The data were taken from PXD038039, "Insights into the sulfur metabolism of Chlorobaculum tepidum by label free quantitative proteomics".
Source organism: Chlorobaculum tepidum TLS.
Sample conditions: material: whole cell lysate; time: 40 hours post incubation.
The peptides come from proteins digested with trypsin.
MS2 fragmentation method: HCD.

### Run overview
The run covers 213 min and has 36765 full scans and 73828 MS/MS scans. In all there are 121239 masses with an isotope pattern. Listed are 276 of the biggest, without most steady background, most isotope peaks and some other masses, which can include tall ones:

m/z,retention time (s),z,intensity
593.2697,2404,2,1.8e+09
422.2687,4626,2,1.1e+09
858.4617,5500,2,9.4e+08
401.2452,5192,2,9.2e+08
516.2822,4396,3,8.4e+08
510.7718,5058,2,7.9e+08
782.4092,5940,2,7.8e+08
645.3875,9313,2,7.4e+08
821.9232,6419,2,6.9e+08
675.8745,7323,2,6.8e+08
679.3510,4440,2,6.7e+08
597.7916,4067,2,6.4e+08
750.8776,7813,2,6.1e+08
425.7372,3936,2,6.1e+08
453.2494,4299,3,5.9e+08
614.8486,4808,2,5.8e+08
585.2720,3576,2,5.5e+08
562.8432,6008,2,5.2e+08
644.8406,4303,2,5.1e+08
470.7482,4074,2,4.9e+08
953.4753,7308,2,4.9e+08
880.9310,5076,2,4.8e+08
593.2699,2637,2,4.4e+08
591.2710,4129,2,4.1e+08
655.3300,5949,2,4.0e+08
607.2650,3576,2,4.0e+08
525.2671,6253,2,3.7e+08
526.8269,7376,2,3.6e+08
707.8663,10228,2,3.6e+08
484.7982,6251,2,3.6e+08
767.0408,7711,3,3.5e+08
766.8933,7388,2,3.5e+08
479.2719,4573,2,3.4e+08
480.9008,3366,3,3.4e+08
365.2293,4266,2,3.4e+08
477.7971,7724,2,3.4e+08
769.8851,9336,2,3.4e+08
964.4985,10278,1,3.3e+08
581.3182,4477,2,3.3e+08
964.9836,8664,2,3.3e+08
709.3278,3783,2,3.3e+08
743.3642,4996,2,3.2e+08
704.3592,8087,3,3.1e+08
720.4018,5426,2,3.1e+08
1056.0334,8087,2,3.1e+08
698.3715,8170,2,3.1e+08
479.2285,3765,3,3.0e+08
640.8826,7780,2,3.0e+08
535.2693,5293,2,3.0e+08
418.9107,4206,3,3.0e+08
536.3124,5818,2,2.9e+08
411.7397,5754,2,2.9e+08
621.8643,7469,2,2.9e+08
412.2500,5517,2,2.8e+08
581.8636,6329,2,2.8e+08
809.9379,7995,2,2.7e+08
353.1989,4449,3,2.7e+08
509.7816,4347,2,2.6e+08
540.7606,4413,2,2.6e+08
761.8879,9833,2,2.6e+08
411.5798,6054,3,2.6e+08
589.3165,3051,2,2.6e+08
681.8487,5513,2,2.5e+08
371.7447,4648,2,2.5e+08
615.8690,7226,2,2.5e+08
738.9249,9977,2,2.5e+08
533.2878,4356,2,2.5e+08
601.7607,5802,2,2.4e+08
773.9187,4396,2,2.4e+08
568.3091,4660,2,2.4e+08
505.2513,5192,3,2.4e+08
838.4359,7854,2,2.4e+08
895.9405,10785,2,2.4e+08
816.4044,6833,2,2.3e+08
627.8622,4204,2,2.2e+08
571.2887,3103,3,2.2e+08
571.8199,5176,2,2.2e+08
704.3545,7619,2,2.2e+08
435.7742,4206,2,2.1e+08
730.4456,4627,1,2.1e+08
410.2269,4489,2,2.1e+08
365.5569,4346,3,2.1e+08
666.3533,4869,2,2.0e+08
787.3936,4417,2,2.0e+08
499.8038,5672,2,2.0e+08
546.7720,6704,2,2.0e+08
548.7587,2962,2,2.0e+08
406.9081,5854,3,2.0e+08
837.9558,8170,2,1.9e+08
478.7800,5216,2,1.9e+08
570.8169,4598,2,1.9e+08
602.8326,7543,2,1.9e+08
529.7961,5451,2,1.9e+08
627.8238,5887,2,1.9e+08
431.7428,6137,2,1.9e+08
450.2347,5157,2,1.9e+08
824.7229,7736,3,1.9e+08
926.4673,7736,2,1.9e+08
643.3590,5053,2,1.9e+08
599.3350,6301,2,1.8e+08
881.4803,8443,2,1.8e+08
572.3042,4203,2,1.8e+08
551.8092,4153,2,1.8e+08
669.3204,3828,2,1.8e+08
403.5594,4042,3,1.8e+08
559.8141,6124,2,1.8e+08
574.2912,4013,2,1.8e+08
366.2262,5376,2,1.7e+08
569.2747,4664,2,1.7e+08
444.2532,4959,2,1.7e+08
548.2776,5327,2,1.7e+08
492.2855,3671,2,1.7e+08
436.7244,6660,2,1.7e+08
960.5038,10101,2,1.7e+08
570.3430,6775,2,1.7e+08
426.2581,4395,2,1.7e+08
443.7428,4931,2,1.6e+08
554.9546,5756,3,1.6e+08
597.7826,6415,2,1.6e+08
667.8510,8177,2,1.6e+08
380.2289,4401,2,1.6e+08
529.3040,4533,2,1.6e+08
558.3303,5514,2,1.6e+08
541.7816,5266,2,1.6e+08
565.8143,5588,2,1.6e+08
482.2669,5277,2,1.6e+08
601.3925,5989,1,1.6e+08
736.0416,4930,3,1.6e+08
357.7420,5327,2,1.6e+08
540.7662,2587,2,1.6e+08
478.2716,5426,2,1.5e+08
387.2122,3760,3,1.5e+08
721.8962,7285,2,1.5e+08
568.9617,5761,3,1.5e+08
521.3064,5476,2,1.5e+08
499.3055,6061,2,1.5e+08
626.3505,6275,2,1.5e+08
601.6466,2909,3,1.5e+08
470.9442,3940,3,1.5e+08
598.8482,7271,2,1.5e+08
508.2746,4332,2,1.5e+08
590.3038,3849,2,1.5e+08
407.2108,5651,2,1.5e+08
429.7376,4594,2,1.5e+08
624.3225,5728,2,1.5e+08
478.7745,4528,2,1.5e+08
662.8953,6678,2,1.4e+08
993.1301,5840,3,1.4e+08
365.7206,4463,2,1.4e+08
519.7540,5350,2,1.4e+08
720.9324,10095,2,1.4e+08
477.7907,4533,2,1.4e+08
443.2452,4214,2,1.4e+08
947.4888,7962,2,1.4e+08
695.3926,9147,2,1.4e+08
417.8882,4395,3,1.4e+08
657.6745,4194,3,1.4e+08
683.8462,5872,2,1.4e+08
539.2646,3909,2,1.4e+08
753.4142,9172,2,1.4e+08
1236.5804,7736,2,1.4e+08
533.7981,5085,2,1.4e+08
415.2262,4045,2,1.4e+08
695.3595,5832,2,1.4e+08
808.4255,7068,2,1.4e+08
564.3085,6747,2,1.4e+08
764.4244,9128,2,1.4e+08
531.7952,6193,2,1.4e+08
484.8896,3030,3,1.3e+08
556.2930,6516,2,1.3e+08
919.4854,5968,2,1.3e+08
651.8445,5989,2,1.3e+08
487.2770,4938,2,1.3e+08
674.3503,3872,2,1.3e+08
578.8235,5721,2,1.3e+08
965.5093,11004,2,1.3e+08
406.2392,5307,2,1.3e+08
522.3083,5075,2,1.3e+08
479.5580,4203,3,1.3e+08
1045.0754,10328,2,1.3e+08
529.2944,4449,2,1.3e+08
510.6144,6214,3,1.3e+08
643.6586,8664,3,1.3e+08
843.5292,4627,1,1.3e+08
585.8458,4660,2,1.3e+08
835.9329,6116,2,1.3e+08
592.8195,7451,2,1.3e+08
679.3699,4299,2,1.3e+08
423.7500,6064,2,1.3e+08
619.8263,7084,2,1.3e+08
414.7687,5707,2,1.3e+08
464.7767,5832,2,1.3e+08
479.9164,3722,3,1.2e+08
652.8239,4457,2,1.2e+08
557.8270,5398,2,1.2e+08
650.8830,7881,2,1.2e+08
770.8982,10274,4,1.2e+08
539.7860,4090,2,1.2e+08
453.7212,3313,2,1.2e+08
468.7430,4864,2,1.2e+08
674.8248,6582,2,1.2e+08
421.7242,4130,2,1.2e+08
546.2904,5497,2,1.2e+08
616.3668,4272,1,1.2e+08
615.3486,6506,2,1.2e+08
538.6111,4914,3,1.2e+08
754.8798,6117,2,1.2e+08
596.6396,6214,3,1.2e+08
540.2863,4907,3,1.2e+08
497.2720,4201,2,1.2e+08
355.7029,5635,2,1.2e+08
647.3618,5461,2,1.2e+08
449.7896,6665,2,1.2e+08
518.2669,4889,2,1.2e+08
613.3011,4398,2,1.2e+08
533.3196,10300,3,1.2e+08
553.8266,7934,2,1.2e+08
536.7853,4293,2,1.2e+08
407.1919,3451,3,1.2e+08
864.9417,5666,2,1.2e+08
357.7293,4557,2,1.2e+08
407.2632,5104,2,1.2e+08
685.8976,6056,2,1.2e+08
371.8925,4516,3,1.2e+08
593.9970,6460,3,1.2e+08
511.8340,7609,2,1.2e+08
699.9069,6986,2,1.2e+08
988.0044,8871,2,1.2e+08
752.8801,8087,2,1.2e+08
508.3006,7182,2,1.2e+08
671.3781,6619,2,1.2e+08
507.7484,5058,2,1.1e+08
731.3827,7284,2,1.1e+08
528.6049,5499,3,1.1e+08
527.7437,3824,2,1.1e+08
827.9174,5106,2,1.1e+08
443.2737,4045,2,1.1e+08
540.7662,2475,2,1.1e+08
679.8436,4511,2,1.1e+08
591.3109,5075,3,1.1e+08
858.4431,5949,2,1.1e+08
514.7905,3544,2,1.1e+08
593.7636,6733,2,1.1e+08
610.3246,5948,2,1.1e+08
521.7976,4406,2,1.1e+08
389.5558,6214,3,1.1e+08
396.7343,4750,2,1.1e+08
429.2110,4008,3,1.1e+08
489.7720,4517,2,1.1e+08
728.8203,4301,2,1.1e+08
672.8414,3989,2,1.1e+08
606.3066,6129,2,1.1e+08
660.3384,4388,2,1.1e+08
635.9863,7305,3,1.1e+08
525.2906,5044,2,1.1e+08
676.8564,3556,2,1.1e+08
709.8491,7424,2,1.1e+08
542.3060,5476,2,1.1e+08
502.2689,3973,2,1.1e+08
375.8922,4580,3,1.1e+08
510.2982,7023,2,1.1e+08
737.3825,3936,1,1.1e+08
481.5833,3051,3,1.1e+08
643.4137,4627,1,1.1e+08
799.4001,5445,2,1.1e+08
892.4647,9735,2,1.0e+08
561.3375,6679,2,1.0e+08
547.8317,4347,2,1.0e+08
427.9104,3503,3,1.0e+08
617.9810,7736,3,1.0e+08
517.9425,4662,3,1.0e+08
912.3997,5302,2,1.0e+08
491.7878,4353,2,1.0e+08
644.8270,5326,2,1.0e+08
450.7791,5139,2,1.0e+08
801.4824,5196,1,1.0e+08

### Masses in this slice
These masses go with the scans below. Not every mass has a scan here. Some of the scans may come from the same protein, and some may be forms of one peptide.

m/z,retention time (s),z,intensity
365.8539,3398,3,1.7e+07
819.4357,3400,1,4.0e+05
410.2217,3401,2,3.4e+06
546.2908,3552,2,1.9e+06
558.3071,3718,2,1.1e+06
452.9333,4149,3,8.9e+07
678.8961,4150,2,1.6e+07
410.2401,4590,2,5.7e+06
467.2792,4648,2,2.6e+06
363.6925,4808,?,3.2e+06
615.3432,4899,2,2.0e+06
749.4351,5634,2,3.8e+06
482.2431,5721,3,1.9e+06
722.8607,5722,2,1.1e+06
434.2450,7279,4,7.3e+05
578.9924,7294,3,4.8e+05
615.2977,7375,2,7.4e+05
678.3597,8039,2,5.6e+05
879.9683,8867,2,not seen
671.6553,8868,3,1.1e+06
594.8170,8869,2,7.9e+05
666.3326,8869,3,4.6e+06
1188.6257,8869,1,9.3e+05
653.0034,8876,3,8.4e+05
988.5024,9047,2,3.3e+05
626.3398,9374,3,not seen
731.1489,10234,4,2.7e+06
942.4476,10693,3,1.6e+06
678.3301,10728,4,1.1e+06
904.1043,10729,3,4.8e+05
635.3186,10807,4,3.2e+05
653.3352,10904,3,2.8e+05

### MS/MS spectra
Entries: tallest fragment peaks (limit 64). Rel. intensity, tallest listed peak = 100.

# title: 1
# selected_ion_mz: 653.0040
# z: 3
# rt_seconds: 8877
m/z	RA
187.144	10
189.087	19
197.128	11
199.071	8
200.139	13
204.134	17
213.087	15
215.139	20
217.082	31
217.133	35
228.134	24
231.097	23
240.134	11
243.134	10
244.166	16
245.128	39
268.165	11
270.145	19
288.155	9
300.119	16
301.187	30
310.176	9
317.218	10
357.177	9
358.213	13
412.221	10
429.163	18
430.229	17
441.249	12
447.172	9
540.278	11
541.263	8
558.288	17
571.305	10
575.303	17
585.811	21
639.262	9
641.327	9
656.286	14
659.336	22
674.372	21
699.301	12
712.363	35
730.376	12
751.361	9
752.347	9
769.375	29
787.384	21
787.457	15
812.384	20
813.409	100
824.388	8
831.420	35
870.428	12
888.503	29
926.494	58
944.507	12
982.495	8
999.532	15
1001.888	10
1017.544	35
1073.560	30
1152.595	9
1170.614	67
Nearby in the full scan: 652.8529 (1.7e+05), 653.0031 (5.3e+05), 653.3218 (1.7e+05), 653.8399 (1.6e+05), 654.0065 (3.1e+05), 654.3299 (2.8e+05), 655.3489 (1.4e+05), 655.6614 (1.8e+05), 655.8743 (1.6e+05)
Identified fragments: none
Candidates, best first: unassigned

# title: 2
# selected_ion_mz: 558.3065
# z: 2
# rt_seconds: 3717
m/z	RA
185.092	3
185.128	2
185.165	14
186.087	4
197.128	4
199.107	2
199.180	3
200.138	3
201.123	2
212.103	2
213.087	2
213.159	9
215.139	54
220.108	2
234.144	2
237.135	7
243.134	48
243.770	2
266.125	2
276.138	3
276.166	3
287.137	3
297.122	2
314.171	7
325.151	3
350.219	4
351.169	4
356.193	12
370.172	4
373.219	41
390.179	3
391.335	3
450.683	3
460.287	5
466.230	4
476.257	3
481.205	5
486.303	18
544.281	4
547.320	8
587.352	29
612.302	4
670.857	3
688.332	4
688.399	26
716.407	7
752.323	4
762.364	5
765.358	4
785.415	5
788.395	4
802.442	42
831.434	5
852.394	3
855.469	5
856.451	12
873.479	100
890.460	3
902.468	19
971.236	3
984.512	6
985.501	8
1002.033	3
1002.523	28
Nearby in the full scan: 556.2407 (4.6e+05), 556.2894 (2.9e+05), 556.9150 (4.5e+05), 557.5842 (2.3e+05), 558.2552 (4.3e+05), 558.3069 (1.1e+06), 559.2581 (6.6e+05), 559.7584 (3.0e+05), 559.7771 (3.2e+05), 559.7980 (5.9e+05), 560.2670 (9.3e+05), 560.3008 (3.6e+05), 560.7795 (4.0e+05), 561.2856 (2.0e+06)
Identified fragments:
- y8, 873.479
- a2, 215.139
- b2, 243.134
- y7, 802.442
- y3, 373.219
- y5, 587.352
- y9, 1002.523
- y6, 688.399
- y4, 486.303
- y3-NH3, 356.193
- y8-NH3, 856.451
- y9-NH3, 985.501
- b3, 314.171
- y9-H2O, 984.512
- y7-NH3, 785.415
- y8-H2O, 855.469
- int. AN, 186.087
- b6-H2O, 612.302
- int. ANT, 287.137
- y2, 276.166
- int. PT, 199.107
Candidates, best first: {"IEANTTIPTR": "99%"}
Protein: Chaperone protein DnaK (dnaK, Q8KEP3)

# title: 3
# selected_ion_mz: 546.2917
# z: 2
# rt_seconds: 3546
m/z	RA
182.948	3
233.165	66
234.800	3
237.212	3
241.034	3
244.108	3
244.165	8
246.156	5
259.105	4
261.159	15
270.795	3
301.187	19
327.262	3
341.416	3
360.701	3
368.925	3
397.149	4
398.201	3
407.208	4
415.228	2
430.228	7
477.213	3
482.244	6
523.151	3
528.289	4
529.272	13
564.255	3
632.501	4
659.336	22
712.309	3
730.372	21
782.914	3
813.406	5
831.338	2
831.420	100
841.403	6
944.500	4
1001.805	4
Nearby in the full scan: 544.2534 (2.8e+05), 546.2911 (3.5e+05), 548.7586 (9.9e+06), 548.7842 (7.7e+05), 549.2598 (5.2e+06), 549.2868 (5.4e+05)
Identified fragments:
- y8, 831.420
- a2, 233.165
- y6, 659.336
- y7, 730.372
- y3, 301.187
- b2, 261.159
- y2, 244.165
- y4, 430.228
- y8-H2O, 813.406
- y9, 944.500
- y8-H2O++, 407.208
Candidates, best first: {"FITATQEGPK": "99%"}
Protein: Chaperone protein DnaK (dnaK, Q8KEP3)

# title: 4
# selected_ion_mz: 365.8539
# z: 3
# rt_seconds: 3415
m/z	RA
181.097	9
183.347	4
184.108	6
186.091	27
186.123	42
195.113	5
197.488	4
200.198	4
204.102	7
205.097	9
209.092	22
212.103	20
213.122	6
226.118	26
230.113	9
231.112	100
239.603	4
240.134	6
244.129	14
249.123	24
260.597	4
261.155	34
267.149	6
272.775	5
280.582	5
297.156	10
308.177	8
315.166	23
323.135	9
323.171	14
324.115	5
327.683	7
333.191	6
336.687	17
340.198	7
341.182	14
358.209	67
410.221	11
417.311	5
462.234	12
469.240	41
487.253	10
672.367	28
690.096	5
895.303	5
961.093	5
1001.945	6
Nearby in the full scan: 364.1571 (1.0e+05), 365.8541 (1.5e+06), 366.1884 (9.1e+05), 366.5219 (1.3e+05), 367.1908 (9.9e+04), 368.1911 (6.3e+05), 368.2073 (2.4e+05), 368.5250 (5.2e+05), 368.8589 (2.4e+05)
Identified fragments:
- y3, 358.209
- y4-H2O, 469.240
- y2, 261.155
- y6, 672.367
- a2, 249.123
- int. GKE, 315.166
- y6++, 336.687
- y3-NH3, 341.182
- y4++, 244.129
- int. FGKE, 462.234
- y7++, 410.221
- y4, 487.253
- int. GKE-H2O, 297.156
- y5++, 308.177
- y3-H2O, 340.198
- y6-H2O++, 327.683
- int. FGK, 333.191
Candidates, best first: {"EFFGKEPNK": "99%"}
Protein: Chaperone protein DnaK (dnaK, Q8KEP3)

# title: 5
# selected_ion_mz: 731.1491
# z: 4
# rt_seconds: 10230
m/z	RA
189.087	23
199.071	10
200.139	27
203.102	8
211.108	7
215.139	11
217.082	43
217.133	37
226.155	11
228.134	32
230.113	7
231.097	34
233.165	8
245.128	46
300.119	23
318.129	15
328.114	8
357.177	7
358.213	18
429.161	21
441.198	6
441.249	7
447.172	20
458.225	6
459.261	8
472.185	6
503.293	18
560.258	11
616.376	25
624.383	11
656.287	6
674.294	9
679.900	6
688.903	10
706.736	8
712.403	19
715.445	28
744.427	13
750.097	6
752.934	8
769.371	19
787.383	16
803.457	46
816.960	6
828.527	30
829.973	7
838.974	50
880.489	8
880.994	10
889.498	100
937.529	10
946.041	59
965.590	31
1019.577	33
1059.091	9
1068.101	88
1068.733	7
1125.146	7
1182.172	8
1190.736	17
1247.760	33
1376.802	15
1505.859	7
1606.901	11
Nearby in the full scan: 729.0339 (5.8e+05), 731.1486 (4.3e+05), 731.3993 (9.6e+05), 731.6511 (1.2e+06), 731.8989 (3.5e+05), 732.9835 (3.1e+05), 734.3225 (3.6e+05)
Identified fragments:
- y16++, 889.498
- y19++, 1068.101
- y17++, 946.041
- y15++, 838.974
- y14++, 803.457
- int. PF, 245.128
- b2, 217.082
- int. PF-CO, 217.133
- int. TE, 231.097
- y11, 1247.760
- y18++, 1019.577
- int. IN, 228.134
- y8, 965.590
- y7, 828.527
- y6, 715.445
- int. IN-CO, 200.139
- y5, 616.376
- a2, 189.087
- b3-H2O, 300.119
- b4-H2O, 429.161
- b4, 447.172
- b7-H2O, 769.371
- y19+++, 712.403
- int. LPF, 358.213
- y4, 503.293
- y10, 1190.736
- b7, 787.383
- y12, 1376.802
- b3, 318.129
- int. IT, 215.139
- y11++, 624.383
- int. PK, 226.155
- b5, 560.258
- y12++, 688.903
- y17-NH3++, 937.529
- b2-H2O, 199.071
- y16-H2O++ isotope, 880.994
- b6, 674.294
- y19-H2O++, 1059.091
- int. TE-CO, 203.102
- int. PFIT, 459.261
- y13++, 752.934
- y16-H2O++, 880.489
- int. TQ, 230.113
- y15-H2O++, 829.973
- int. EIN, 357.177
- int. TEIN, 458.225
- y20+++, 750.097
- y12-H2O++, 679.900
- b6-H2O, 656.287
Candidates, best first: {"TDTEINLPFITATQEGPKHLVINLTR": "99%"}
Protein: Chaperone protein DnaK (dnaK, Q8KEP3)

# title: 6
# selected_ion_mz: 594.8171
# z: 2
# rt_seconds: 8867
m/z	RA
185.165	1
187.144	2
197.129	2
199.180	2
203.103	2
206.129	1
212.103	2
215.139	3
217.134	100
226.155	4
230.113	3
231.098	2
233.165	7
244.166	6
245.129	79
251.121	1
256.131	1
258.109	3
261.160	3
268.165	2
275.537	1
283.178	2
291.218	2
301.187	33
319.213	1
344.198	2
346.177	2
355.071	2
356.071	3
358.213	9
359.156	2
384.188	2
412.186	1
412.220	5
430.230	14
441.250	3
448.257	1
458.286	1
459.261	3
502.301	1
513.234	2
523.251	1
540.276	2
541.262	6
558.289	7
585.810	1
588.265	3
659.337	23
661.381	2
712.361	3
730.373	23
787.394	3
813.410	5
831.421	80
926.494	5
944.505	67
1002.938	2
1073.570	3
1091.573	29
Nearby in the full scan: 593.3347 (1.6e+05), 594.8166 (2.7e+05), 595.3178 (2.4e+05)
Compared with scan 3, this peptide measures about 97.05 Da heavier. Shared peaks include scan 3's y2, y3, y4, y6, y7, y8 and y9. Shifted by that mass: scan 3's b2 to 358.213 (b3 here).
Identified fragments:
- a2, 217.134
- y8, 831.421
- b2, 245.129
- y9, 944.505
- y3, 301.187
- y10, 1091.573
- y7, 730.373
- y6, 659.337
- y4, 430.230
- b3, 358.213
- int. FI-CO, 233.165
- y5, 558.289
- y2, 244.166
- y5-NH3, 541.262
- y8-H2O, 813.410
- y4-H2O, 412.220
- y9-H2O, 926.494
- y2-H2O, 226.155
- b4, 459.261
- int. FI, 261.160
- y7-H2O, 712.361
- b4-H2O, 441.250
- int. TQ, 230.113
- int. IT, 215.139
- int. QE, 258.109
- y10-H2O, 1073.570
- int. IT-H2O, 197.129
- int. TQE, 359.156
- y5-H2O, 540.276
- y3-H2O, 283.178
- int. IT-CO, 187.144
- int. TQ-H2O, 212.103
- int. QEGP, 412.186
- precursor-H2O++, 585.810
Candidates, best first: {"PFITATQEGPK": "99%"}
Protein: Chaperone protein DnaK (dnaK, Q8KEP3)

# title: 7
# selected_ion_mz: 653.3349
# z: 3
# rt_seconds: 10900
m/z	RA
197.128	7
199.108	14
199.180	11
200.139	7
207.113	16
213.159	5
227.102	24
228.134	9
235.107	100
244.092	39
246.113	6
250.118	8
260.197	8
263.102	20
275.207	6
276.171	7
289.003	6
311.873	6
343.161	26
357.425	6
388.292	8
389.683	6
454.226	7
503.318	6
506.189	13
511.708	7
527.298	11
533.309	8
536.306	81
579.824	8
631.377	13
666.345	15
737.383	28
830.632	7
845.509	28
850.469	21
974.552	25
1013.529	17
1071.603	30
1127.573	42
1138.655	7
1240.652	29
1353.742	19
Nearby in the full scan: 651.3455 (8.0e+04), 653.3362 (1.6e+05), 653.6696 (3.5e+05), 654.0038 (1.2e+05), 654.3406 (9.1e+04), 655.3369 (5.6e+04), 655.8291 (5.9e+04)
Identified fragments:
- a2, 235.107
- y9, 1127.573
- int. DQ, 244.092
- y10, 1240.652
- y6, 737.383
- int. DQV, 343.161
- y7, 850.469
- b2, 263.102
- y11, 1353.742
- y8, 1013.529
- y5, 666.345
- b4, 506.189
- int. QV, 228.134
- y4-H2O, 533.309
- int. FK, 276.171
- int. QV-CO, 200.139
- y2, 275.207
- int. VI, 213.159
Candidates, best first: {"DFDQVIINYLADEFKK": "99%"}
Protein: Chaperone protein DnaK (dnaK, Q8KEP3)

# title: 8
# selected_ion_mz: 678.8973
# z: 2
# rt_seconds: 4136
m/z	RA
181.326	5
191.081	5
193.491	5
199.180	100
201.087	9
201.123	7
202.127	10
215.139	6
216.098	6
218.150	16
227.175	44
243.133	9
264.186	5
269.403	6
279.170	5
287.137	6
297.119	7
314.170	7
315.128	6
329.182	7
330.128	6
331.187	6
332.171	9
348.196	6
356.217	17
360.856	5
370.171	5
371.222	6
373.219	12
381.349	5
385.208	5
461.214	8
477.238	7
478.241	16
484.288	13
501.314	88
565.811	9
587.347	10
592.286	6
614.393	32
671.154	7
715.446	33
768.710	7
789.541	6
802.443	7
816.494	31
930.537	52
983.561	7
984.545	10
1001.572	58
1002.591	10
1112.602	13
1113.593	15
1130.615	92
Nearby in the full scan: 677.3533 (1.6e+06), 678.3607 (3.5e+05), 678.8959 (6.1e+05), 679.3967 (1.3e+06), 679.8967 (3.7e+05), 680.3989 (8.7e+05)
Identified fragments:
- a2, 199.180
- y10, 1130.615
- y4, 501.314
- y9, 1001.572
- y8, 930.537
- b2, 227.175
- y6, 715.446
- y5, 614.393
- y7, 816.494
- b3, 356.217
- y10-NH3, 1113.593
- y10-H2O, 1112.602
- y4-NH3, 484.288
- y9-NH3, 984.545
- int. EA, 201.087
- int. IE, 243.133
- y10++, 565.811
- y9-H2O, 983.561
- int. IEA, 314.170
- int. EAN-H2O, 297.119
- int. ANT, 287.137
- int. EAN, 315.128
- int. TI, 215.139
- int. NT, 216.098
Candidates, best first: {"LIEANTTIPTRK": "99%"}
Protein: Chaperone protein DnaK (dnaK, Q8KEP3)

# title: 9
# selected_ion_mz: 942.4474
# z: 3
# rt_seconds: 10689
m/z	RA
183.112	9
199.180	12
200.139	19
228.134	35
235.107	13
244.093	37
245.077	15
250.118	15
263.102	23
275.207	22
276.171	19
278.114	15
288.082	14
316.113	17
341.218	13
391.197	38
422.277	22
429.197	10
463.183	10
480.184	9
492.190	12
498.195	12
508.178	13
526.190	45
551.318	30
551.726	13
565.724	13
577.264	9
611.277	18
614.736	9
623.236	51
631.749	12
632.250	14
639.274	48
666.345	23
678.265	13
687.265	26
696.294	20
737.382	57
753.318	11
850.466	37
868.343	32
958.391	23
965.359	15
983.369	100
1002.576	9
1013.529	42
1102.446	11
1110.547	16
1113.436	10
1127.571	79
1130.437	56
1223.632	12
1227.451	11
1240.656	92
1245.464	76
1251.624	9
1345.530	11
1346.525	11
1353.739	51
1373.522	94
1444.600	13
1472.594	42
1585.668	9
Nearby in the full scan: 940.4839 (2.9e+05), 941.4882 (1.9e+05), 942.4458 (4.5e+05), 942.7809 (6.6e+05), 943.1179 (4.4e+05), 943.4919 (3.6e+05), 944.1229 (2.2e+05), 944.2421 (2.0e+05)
Compared with scan 7, the neutral mass is about 867.34 Da heavier. Recurring here: scan 7's y2, y5, y6, y7, y8, y9, y10 and y11. Shifted by that mass: scan 7's b2 to 1130.437 (b11 here), b4 to 1373.522 (b13 here).
Identified fragments:
- b10, 983.369
- b13, 1373.522
- y10, 1240.656
- y9, 1127.571
- b12, 1245.464
- y6, 737.382
- b11, 1130.437
- y11, 1353.739
- b12++, 623.236
- b6, 639.274
- b5, 526.190
- y8, 1013.529
- b14, 1472.594
- int. INY, 391.197
- int. DQ, 244.093
- y7, 850.466
- int. QV, 228.134
- b9, 868.343
- y4, 551.318
- b13++, 687.265
- y5, 666.345
- int. DF, 263.102
- y3, 422.277
- y2, 275.207
- b7, 696.294
- int. FK, 276.171
- int. QV-CO, 200.139
- a6, 611.277
- int. ADE, 316.113
- y9-NH3, 1110.547
- int. NY, 278.114
- int. DE, 245.077
- int. NY-CO, 250.118
- b10-H2O, 965.359
- b3, 288.082
- int. DF-CO, 235.107
- int. QVI, 341.218
- b11++, 565.724
- a14, 1444.600
- b5-H2O, 508.178
- b13-H2O++, 678.265
- y10-NH3, 1223.632
- a5, 498.195
- b10++, 492.190
- b12-H2O, 1227.451
- a13 isotope, 1346.525
- a11, 1102.446
- b8, 753.318
- a13, 1345.530
- int. LADE, 429.197
- int. ADEF, 463.183
- b15, 1585.668
Candidates, best first: {"DGDTHLGGDDFDQVIINYLADEFKK": "99%"}
Protein: Chaperone protein DnaK (dnaK, Q8KEP3)

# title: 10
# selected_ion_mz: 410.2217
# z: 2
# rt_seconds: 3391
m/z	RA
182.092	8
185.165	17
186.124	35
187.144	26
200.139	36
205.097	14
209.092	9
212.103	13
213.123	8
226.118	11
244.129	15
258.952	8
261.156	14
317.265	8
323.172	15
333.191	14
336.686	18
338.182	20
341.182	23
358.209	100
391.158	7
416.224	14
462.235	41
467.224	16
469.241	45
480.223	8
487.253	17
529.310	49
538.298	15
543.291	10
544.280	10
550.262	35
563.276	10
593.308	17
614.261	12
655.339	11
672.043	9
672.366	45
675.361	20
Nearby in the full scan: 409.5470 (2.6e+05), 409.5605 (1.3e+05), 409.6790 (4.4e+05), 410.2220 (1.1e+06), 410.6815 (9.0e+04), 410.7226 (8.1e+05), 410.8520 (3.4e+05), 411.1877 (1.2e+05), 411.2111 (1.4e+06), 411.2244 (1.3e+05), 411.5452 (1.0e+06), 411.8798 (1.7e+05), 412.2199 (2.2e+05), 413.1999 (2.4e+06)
Against scan 4, this peptide measures about 276.11 Da lighter. Shared peaks include scan 4's y2, y3, y4, y4++, y6 and y6++.
Identified fragments:
- y3, 358.209
- y4-H2O, 469.241
- y6, 672.366
- b4, 462.235
- int. GK, 186.124
- y3-NH3, 341.182
- y6++, 336.686
- y4, 487.253
- y4++, 244.129
- b2, 205.097
- y2, 261.156
- b3, 333.191
- int. PN, 212.103
- y6-NH3, 655.339
Candidates, best first: {"FGKEPNK": "95%"}
Protein: Chaperone protein DnaK (dnaK, Q8KEP3)

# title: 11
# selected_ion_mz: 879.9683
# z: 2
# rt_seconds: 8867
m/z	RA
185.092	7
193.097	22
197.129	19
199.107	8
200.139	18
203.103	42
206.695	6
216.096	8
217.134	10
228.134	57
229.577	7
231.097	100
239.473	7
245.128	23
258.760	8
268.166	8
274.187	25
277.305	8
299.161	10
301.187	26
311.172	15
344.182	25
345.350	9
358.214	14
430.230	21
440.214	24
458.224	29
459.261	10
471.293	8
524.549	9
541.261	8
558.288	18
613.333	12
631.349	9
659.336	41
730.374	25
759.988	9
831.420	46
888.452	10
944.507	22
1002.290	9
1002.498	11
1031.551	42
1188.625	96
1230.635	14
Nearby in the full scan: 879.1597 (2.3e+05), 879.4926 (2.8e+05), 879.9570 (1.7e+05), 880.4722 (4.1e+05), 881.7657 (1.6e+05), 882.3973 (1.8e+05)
Compared with scan 6, the neutral mass is about 570.30 Da heavier. Recurring here: that scan's y3, y4, y5, y6, y7, y8 and y9.
Identified fragments:
- b2, 231.097
- y11, 1188.625
- int. IN, 228.134
- y8, 831.420
- a2, 203.103
- y6, 659.336
- b4, 458.224
- y3, 301.187
- b3, 344.182
- y7, 730.374
- b4-H2O, 440.214
- int. PF, 245.128
- y9, 944.507
- y4, 430.230
- int. IN-CO, 200.139
- y5, 558.288
- int. LPF, 358.214
- int. PF-CO, 217.134
- int. PFIT, 459.261
- int. PFITAT, 631.349
- y5-NH3, 541.261
Candidates, best first: {"TEINLPFITATQEGPK": "99%"}
Protein: Chaperone protein DnaK (dnaK, Q8KEP3)

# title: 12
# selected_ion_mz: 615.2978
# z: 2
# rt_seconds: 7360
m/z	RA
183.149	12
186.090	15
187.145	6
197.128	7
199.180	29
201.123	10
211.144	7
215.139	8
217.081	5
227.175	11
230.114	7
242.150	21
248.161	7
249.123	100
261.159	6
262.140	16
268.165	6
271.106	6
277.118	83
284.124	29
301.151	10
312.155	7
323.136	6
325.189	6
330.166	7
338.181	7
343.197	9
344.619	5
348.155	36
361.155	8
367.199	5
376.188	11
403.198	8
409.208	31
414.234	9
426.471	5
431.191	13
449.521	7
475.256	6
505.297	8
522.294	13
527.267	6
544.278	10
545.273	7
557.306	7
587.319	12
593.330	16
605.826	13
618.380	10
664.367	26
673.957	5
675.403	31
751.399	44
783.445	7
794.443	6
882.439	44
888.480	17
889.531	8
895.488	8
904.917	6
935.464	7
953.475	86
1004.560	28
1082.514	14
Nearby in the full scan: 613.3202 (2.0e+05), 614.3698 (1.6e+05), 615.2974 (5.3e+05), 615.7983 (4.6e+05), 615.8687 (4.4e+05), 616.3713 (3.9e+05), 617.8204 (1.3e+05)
Identified fragments:
- a2, 249.123
- y9, 953.475
- b2, 277.118
- y7, 751.399
- y8, 882.439
- b3, 348.155
- y3, 409.208
- y6, 664.367
- y2, 262.140
- y5, 593.330
- y10, 1082.514
- y4, 522.294
- int. LFD, 376.188
- int. SAAL, 343.197
- int. AMSA, 361.155
- y9-H2O, 935.464
- int. SAA, 230.114
- int. LF, 261.159
- y7-H2O++, 367.199
Candidates, best first: {"FEAMSAALFDK": "99%"}
Protein: Chaperone protein DnaK (dnaK, Q8KEP3)
Looks chimeric with: LLDTIGITGVTK/2 at m/z 615.87, with b2 227.175, y2 248.161, y5 505.297, y6 618.380, y7 675.403, y9 889.531, y10 1004.560

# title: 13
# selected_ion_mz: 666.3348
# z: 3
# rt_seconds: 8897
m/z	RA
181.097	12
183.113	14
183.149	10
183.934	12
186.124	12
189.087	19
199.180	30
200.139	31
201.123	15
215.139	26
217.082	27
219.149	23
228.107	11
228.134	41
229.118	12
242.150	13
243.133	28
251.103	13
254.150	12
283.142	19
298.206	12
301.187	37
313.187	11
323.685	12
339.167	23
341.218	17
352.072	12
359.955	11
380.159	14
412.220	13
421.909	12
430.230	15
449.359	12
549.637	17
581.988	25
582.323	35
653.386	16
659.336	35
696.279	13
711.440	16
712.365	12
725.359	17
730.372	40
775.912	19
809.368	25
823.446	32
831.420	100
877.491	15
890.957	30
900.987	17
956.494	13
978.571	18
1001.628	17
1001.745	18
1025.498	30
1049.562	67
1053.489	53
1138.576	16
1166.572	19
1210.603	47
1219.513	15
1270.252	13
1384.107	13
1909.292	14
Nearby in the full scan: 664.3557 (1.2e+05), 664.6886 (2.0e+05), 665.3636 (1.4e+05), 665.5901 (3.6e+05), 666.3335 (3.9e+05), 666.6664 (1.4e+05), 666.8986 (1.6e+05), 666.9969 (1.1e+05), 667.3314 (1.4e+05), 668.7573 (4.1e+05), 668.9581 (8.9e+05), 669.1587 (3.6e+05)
Against scan 11, the neutral mass is about 238.06 Da heavier. Shared peaks include that scan's y3, y4, y6, y7 and y8. Shifted by that mass: that scan's b4 to 696.279 (b6 here).
Identified fragments:
- y8, 831.420
- b9, 1053.489
- y7, 730.372
- y3, 301.187
- y6, 659.336
- y16++, 890.957
- a9, 1025.498
- b2, 217.082
- b7, 809.368
- b10, 1166.572
- a2, 189.087
- int. INL, 341.218
- a10, 1138.576
- y4, 430.230
- y4-H2O, 412.220
- b6, 696.279
- y7-H2O, 712.365
Candidates, best first: {"TDTEINLPFITATQEGPK with a sodium ion in place of a proton (+21.982 Da); the site is not settled": "90%"}
Protein: Chaperone protein DnaK (dnaK, Q8KEP3)

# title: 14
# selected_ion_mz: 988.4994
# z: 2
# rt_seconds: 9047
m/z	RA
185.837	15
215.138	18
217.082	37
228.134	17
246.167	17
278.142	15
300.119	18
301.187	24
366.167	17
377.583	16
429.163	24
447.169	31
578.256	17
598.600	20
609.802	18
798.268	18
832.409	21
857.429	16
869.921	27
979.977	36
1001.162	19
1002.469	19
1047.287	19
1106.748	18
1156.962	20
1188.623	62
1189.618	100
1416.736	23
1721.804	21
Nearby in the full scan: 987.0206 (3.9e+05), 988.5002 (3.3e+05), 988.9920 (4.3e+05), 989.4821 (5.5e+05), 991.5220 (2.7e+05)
Identified fragments:
- y11, 1189.618
- b2, 217.082
- precursor-NH3++, 979.977
- b4, 447.169
- b4-H2O, 429.163
- y3, 301.187
- y13, 1416.736
- y8, 832.409
- b3-H2O, 300.119
- int. IT, 215.138
- int. IN, 228.134
Candidates, best first: {"TDTEINLPFITATQ[Deamidated]EGPK": "65%", "TDTEIN[Deamidated]LPFITATQEGPK": "20%", "something unlisted": "15%"}
Same sequence; the site is what is uncertain.
Protein: Chaperone protein DnaK (dnaK, Q8KEP3)

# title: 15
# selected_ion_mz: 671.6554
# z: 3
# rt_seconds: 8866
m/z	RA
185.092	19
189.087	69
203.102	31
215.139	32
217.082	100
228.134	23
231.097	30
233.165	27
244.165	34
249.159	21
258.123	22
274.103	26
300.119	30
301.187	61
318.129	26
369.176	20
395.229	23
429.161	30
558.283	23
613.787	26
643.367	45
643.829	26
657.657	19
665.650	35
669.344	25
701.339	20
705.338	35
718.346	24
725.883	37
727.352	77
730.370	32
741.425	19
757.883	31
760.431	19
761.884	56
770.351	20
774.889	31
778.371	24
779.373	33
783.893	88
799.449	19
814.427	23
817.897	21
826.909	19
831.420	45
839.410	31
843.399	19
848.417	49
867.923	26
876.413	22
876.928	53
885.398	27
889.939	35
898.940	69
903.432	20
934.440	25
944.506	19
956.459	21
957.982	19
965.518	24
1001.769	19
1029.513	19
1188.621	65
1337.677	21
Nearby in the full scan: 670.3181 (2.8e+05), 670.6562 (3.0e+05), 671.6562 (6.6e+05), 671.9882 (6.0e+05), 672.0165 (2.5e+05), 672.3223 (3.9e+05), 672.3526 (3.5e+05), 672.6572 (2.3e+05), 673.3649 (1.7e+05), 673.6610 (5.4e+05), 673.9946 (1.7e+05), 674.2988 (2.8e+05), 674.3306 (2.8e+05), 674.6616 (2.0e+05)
Identified fragments: none
Candidates, best first: unidentified

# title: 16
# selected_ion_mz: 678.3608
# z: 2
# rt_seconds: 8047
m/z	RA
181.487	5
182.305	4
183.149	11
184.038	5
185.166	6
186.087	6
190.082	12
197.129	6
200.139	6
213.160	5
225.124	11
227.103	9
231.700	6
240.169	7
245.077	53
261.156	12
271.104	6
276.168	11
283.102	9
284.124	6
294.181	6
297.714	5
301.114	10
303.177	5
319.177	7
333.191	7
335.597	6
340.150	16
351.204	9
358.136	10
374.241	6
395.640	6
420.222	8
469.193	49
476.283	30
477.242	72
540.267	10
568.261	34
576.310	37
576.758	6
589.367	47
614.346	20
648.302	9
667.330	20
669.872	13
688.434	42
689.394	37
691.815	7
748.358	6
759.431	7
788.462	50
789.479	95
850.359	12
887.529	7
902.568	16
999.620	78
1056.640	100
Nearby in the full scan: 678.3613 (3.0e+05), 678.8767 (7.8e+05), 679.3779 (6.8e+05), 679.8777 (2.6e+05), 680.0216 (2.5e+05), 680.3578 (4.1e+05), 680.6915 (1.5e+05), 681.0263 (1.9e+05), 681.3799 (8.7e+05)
Identified fragments:
- y5, 477.242
- y8, 788.462
- b4, 469.193
- y7, 689.394
- y6, 576.310
- b5, 568.261
- b6, 667.330
- b3, 340.150
- y2, 276.168
- b2, 225.124
- a5, 540.267
- y4, 420.222
- y9, 887.529
- a2, 197.129
Candidates, best first: {"[Glu->pyro-Glu]-EIDEVVLVGGSTR": "75%", "something unlisted": "25%"}
Protein: Chaperone protein DnaK (dnaK, Q8KEP3), if the peptide is right

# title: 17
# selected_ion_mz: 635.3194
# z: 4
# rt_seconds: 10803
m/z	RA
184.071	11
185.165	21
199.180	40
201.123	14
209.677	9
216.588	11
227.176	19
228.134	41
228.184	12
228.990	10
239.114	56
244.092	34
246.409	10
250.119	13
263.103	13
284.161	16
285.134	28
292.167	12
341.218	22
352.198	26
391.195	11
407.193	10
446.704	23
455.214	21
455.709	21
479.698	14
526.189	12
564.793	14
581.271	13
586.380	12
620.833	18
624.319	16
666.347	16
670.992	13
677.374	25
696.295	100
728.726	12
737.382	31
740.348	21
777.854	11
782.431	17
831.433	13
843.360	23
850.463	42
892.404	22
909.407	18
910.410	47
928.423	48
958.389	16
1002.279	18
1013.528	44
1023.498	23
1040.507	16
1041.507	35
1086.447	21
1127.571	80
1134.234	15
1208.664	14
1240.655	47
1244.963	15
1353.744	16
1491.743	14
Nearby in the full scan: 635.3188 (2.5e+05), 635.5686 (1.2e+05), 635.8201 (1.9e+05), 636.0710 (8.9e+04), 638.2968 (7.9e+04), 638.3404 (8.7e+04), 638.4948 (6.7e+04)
Against scan 9, this peptide measures about 287.07 Da lighter. The peaks in common include scan 9's y5, y6, y7, y8, y9, y10 and y11. Moved by the same mass: that scan's b5 to 239.114 (b2 here), b6 to 352.198 (b3 here), b9 to 581.271 (b6 here), b10 to 696.295 (b7 here), b11 to 843.360 (b8 here).
Identified fragments:
- b7, 696.295
- y9, 1127.571
- b2, 239.114
- y10, 1240.655
- y8, 1013.528
- y7, 850.463
- int. QV, 228.134
- int. II-CO, 199.180
- int. DQ, 244.092
- y6, 737.382
- b3, 352.198
- y11++, 677.374
- b8, 843.360
- int. QVI, 341.218
- b10, 1086.447
- int. II, 227.176
- y10++, 620.833
- y13-NH3++, 782.431
- y11, 1353.744
- y7+++, 284.161
- y5, 666.347
- b9, 958.389
- b9++, 479.698
- int. DF, 263.103
- b6, 581.271
- int. INY, 391.195
Candidates, best first: {"THLGGDDFDQVIINYLADEFKK": "99%"}
Protein: Chaperone protein DnaK (dnaK, Q8KEP3)

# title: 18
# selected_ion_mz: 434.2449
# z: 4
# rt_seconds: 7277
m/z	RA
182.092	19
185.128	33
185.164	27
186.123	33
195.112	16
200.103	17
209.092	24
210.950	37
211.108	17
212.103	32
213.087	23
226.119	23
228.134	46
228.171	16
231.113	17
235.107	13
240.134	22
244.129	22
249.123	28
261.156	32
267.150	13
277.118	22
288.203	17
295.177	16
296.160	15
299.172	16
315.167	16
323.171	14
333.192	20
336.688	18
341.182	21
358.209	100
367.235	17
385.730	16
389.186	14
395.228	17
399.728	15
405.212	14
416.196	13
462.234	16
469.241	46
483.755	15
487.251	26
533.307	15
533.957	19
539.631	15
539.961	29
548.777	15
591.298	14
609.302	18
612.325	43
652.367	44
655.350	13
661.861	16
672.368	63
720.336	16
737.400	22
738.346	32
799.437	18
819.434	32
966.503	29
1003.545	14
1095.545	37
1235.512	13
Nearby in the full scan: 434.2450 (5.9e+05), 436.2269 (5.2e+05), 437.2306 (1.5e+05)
Relative to scan 4, this peptide measures about 638.41 Da heavier. Shared peaks include that scan's y2, y3, y4, y4++, y6 and y6++.
Identified fragments:
- y3, 358.209
- y6, 672.368
- y4-H2O, 469.241
- b2, 228.134
- y10++, 612.325
- y9, 1095.545
- int. GK, 186.123
- int. AL, 185.128
- y2, 261.156
- int. PN, 212.103
- y7, 819.434
- y8, 966.503
- int. EF-CO, 249.123
- y4, 487.251
- y4++, 244.129
- b13++, 737.400
- int. EF, 277.118
- y3-NH3, 341.182
- int. FGK, 333.192
- y6++, 336.688
- int. QA, 200.103
- b4-NH3, 395.228
- b2-NH3, 211.108
- int. FGKE, 462.234
- b3, 299.172
- int. VK, 228.171
- int. GKE, 315.167
- y11++, 661.861
- y8++, 483.755
- int. KEF, 405.212
Candidates, best first: {"VQALVKEFFGKEPNK": "99%"}
Protein: Chaperone protein DnaK (dnaK, Q8KEP3)

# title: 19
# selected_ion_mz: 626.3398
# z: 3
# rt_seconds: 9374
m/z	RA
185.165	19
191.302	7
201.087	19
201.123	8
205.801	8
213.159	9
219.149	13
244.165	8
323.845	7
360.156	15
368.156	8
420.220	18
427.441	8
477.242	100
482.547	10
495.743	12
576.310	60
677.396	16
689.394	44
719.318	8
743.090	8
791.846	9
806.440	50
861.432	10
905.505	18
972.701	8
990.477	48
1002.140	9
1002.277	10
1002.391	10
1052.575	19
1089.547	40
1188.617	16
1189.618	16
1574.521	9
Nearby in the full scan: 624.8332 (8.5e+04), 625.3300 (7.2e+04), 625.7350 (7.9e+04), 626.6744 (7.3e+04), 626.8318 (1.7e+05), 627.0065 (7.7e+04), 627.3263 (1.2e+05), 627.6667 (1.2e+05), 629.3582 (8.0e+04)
Identified fragments:
- y5, 477.242
- y6, 576.310
- b8, 990.477
- y7, 689.394
- b9, 1089.547
- int. VL-CO, 185.165
- y4, 420.220
- b10 isotope, 1189.618
- b10, 1188.617
- b8++, 495.743
- b7, 861.432
- int. VL, 213.159
Candidates, best first: {"FDIKEIDEVVLVGGSTR": "90%"}
Protein: Chaperone protein DnaK (dnaK, Q8KEP3)

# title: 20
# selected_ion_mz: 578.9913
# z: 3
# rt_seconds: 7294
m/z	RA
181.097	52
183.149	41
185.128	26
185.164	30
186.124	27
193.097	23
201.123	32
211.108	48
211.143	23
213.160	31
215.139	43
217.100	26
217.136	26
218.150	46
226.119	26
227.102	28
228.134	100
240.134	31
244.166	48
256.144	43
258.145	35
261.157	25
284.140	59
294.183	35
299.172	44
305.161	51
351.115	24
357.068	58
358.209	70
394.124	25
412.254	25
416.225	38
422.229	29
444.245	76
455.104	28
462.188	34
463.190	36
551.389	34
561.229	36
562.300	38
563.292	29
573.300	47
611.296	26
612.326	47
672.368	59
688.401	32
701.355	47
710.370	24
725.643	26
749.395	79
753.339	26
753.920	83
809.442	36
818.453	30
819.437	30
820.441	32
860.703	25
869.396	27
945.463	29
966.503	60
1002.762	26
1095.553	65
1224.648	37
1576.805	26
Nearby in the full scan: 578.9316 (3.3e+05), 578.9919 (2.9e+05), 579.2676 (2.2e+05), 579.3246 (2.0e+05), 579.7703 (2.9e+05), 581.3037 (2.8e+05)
Identified fragments:
- b2, 228.134
- y13++, 753.920
- y3, 358.209
- y9, 1095.553
- y8, 966.503
- y6, 672.368
- b2-NH3, 211.108
- y10++, 612.326
- b3, 299.172
- y14-NH3++, 809.442
- y7 isotope, 820.441
- y7, 819.437
- y2, 261.157
- b4, 412.254
Candidates, best first: {"VQALVKEFFGKEPNK picked at isotope +1": "99%"}
Protein: Chaperone protein DnaK (dnaK, Q8KEP3)

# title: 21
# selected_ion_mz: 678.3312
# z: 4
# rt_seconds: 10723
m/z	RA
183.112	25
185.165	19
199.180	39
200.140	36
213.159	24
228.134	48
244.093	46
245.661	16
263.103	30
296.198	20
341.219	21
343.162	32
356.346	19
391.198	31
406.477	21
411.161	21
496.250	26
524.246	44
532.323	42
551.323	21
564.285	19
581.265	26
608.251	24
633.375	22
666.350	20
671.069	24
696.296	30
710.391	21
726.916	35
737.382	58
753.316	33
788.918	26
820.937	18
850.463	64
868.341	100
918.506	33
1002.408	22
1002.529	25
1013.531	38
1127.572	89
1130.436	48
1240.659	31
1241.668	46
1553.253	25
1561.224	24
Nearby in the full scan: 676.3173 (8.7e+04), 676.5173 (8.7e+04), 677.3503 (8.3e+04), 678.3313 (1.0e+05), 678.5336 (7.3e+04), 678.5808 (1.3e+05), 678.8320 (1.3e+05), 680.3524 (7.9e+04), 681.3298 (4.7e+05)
Against scan 9, this peptide measures about 115.02 Da lighter. Recurring here: that scan's y4, y5, y6, y7, y8, y9 and y10. Moved by the same mass: scan 9's b5 to 411.161 (b4 here), b6 to 524.246 (b5 here), b7 to 581.265 (b6 here), b9 to 753.316 (b8 here), b10 to 868.341 (b9 here).
Identified fragments:
- b9, 868.341
- y9, 1127.572
- y7, 850.463
- y6, 737.382
- int. QV, 228.134
- b11, 1130.436
- int. DQ, 244.093
- y10 isotope, 1241.668
- b5, 524.246
- y8, 1013.531
- int. QV-CO, 200.140
- y12++, 726.916
- b8, 753.316
- int. DQV, 343.162
- int. INY, 391.198
- y10, 1240.659
- int. DF, 263.103
- b6, 581.265
- a5, 496.250
- int. VI, 213.159
- b4, 411.161
- y4, 551.323
- int. QVI, 341.219
- y5, 666.350
- int. VI-CO, 185.165
- y9++, 564.285
Candidates, best first: {"GDTHLGGDDFDQVIINYLADEFKK": "99%"}
Protein: Chaperone protein DnaK (dnaK, Q8KEP3)

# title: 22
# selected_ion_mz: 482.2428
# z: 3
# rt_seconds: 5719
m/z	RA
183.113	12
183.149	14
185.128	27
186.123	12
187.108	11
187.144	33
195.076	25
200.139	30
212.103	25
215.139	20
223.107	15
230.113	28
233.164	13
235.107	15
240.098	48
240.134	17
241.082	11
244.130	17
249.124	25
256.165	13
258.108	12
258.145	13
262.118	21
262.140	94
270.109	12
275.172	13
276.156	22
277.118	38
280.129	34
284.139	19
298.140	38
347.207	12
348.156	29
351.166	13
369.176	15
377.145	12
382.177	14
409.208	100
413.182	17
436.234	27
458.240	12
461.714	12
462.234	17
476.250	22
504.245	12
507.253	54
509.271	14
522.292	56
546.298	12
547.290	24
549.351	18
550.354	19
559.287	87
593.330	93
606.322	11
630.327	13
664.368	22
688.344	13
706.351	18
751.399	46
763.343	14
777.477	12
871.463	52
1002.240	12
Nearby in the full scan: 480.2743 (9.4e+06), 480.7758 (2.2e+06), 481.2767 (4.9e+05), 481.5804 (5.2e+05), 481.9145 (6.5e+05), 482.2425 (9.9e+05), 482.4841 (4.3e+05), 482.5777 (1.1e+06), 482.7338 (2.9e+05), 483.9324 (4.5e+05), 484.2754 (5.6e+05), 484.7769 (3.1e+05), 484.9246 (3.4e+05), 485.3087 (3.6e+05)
Relative to scan 12, the neutral mass is about 215.13 Da heavier. Shared peaks include that scan's y2, y3, y4, y5, y6 and y7.
Identified fragments:
- y3, 409.208
- y2, 262.140
- y5, 593.330
- y4, 522.292
- y7, 751.399
- b2, 200.139
- int. FEA, 348.156
- b4-NH3++, 230.113
- b5, 547.290
- b4, 476.250
- y6, 664.368
- y2-H2O, 244.130
- b7-H2O, 763.343
- b7-H2O++, 382.177
- int. AAL, 256.165
- b6-CH4SO, 630.327
- b2-NH3, 183.113
- b3, 347.207
- b4-H2O, 458.240
Candidates, best first: {"AKFEAM[Oxidation]SAALFDK": "99%"}
Protein: Chaperone protein DnaK (dnaK, Q8KEP3)

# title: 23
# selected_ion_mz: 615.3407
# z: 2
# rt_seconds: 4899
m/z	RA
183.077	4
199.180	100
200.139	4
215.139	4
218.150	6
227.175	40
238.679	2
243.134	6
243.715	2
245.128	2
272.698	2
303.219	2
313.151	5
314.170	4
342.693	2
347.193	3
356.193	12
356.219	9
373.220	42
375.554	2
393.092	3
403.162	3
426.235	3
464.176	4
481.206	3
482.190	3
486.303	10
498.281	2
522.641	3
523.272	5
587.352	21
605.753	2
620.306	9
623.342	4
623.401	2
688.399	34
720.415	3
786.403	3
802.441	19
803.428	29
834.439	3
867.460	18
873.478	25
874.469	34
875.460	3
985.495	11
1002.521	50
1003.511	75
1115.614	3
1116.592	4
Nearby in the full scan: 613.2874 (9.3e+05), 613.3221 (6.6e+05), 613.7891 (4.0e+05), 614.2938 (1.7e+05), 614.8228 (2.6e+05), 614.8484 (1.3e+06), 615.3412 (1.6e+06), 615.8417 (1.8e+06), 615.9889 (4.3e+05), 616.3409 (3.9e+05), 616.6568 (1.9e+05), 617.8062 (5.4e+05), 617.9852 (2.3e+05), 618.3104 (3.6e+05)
Compared with scan 2, this peptide measures about 114.07 Da heavier. The peaks in common include that scan's y3, y4, y5 and y6. Moved by the same mass: that scan's y9 to 1116.592 (y10 here).
Identified fragments:
- a2, 199.180
- y9, 1003.511
- y3, 373.220
- b2, 227.175
- y6, 688.399
- y8, 874.469
- y7, 803.428
- y5, 587.352
- y3-NH3, 356.193
- y9-H2O, 985.495
- y4, 486.303
- b3, 356.219
- int. IE, 243.134
- int. IEA, 314.170
- y10, 1116.592
- int. TI, 215.139
- y7-NH3, 786.403
Candidates, best first: {"LIEAN[Deamidated]TTIPTR": "99%"}
Protein: Chaperone protein DnaK (dnaK, Q8KEP3)

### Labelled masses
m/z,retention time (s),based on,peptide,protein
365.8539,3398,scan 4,EFFGKEPNK,dnaK
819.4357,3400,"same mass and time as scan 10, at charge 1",FGKEPNK,dnaK
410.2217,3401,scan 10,FGKEPNK,dnaK
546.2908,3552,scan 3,FITATQEGPK,dnaK
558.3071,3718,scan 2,IEANTTIPTR,dnaK
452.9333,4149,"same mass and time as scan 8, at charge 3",LIEANTTIPTRK,dnaK
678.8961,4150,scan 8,LIEANTTIPTRK,dnaK
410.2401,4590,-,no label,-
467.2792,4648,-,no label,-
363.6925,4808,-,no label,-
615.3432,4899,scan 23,LIEAN[Deamidated]TTIPTR,dnaK
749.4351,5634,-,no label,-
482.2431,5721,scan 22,AKFEAM[Oxidation]SAALFDK,dnaK
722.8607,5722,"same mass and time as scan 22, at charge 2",AKFEAM[Oxidation]SAALFDK,dnaK
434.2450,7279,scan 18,VQALVKEFFGKEPNK,dnaK
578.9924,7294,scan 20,VQALVKEFFGKEPNK picked at isotope +1,dnaK
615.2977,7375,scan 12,FEAMSAALFDK,dnaK
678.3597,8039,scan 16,[Glu->pyro-Glu]-EIDEVVLVGGSTR (uncertain),"dnaK, if the peptide is right"
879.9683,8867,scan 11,TEINLPFITATQEGPK,dnaK
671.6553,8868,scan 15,no label,-
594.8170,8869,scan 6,PFITATQEGPK,dnaK
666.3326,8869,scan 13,TDTEINLPFITATQEGPK with a sodium ion in place of a proton (+21.982 Da) (unlocalised),dnaK
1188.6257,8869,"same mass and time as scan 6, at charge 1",PFITATQEGPK,dnaK
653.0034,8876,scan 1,no label,-
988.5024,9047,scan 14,TDTEINLPFITATQ[Deamidated]EGPK (site uncertain),dnaK
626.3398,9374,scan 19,FDIKEIDEVVLVGGSTR,dnaK
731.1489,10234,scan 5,TDTEINLPFITATQEGPKHLVINLTR,dnaK
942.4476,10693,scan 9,DGDTHLGGDDFDQVIINYLADEFKK,dnaK
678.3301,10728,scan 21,GDTHLGGDDFDQVIINYLADEFKK,dnaK
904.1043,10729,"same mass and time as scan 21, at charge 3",GDTHLGGDDFDQVIINYLADEFKK,dnaK
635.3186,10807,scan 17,THLGGDDFDQVIINYLADEFKK,dnaK
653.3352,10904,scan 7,DFDQVIINYLADEFKK,dnaK

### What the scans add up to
- Scans 2, 3, 4, 5, 6, 7, 8, 9, 10, 11, 12, 13, 14, 17, 18, 19, 20, 21, 22 and 23: 18 peptides of Chaperone protein DnaK (dnaK, Q8KEP3). These scans cover residues 215-239, 270-308, 322-338, 342-356 and 404-415 of its 633 residues. Scan 16 may belong here too.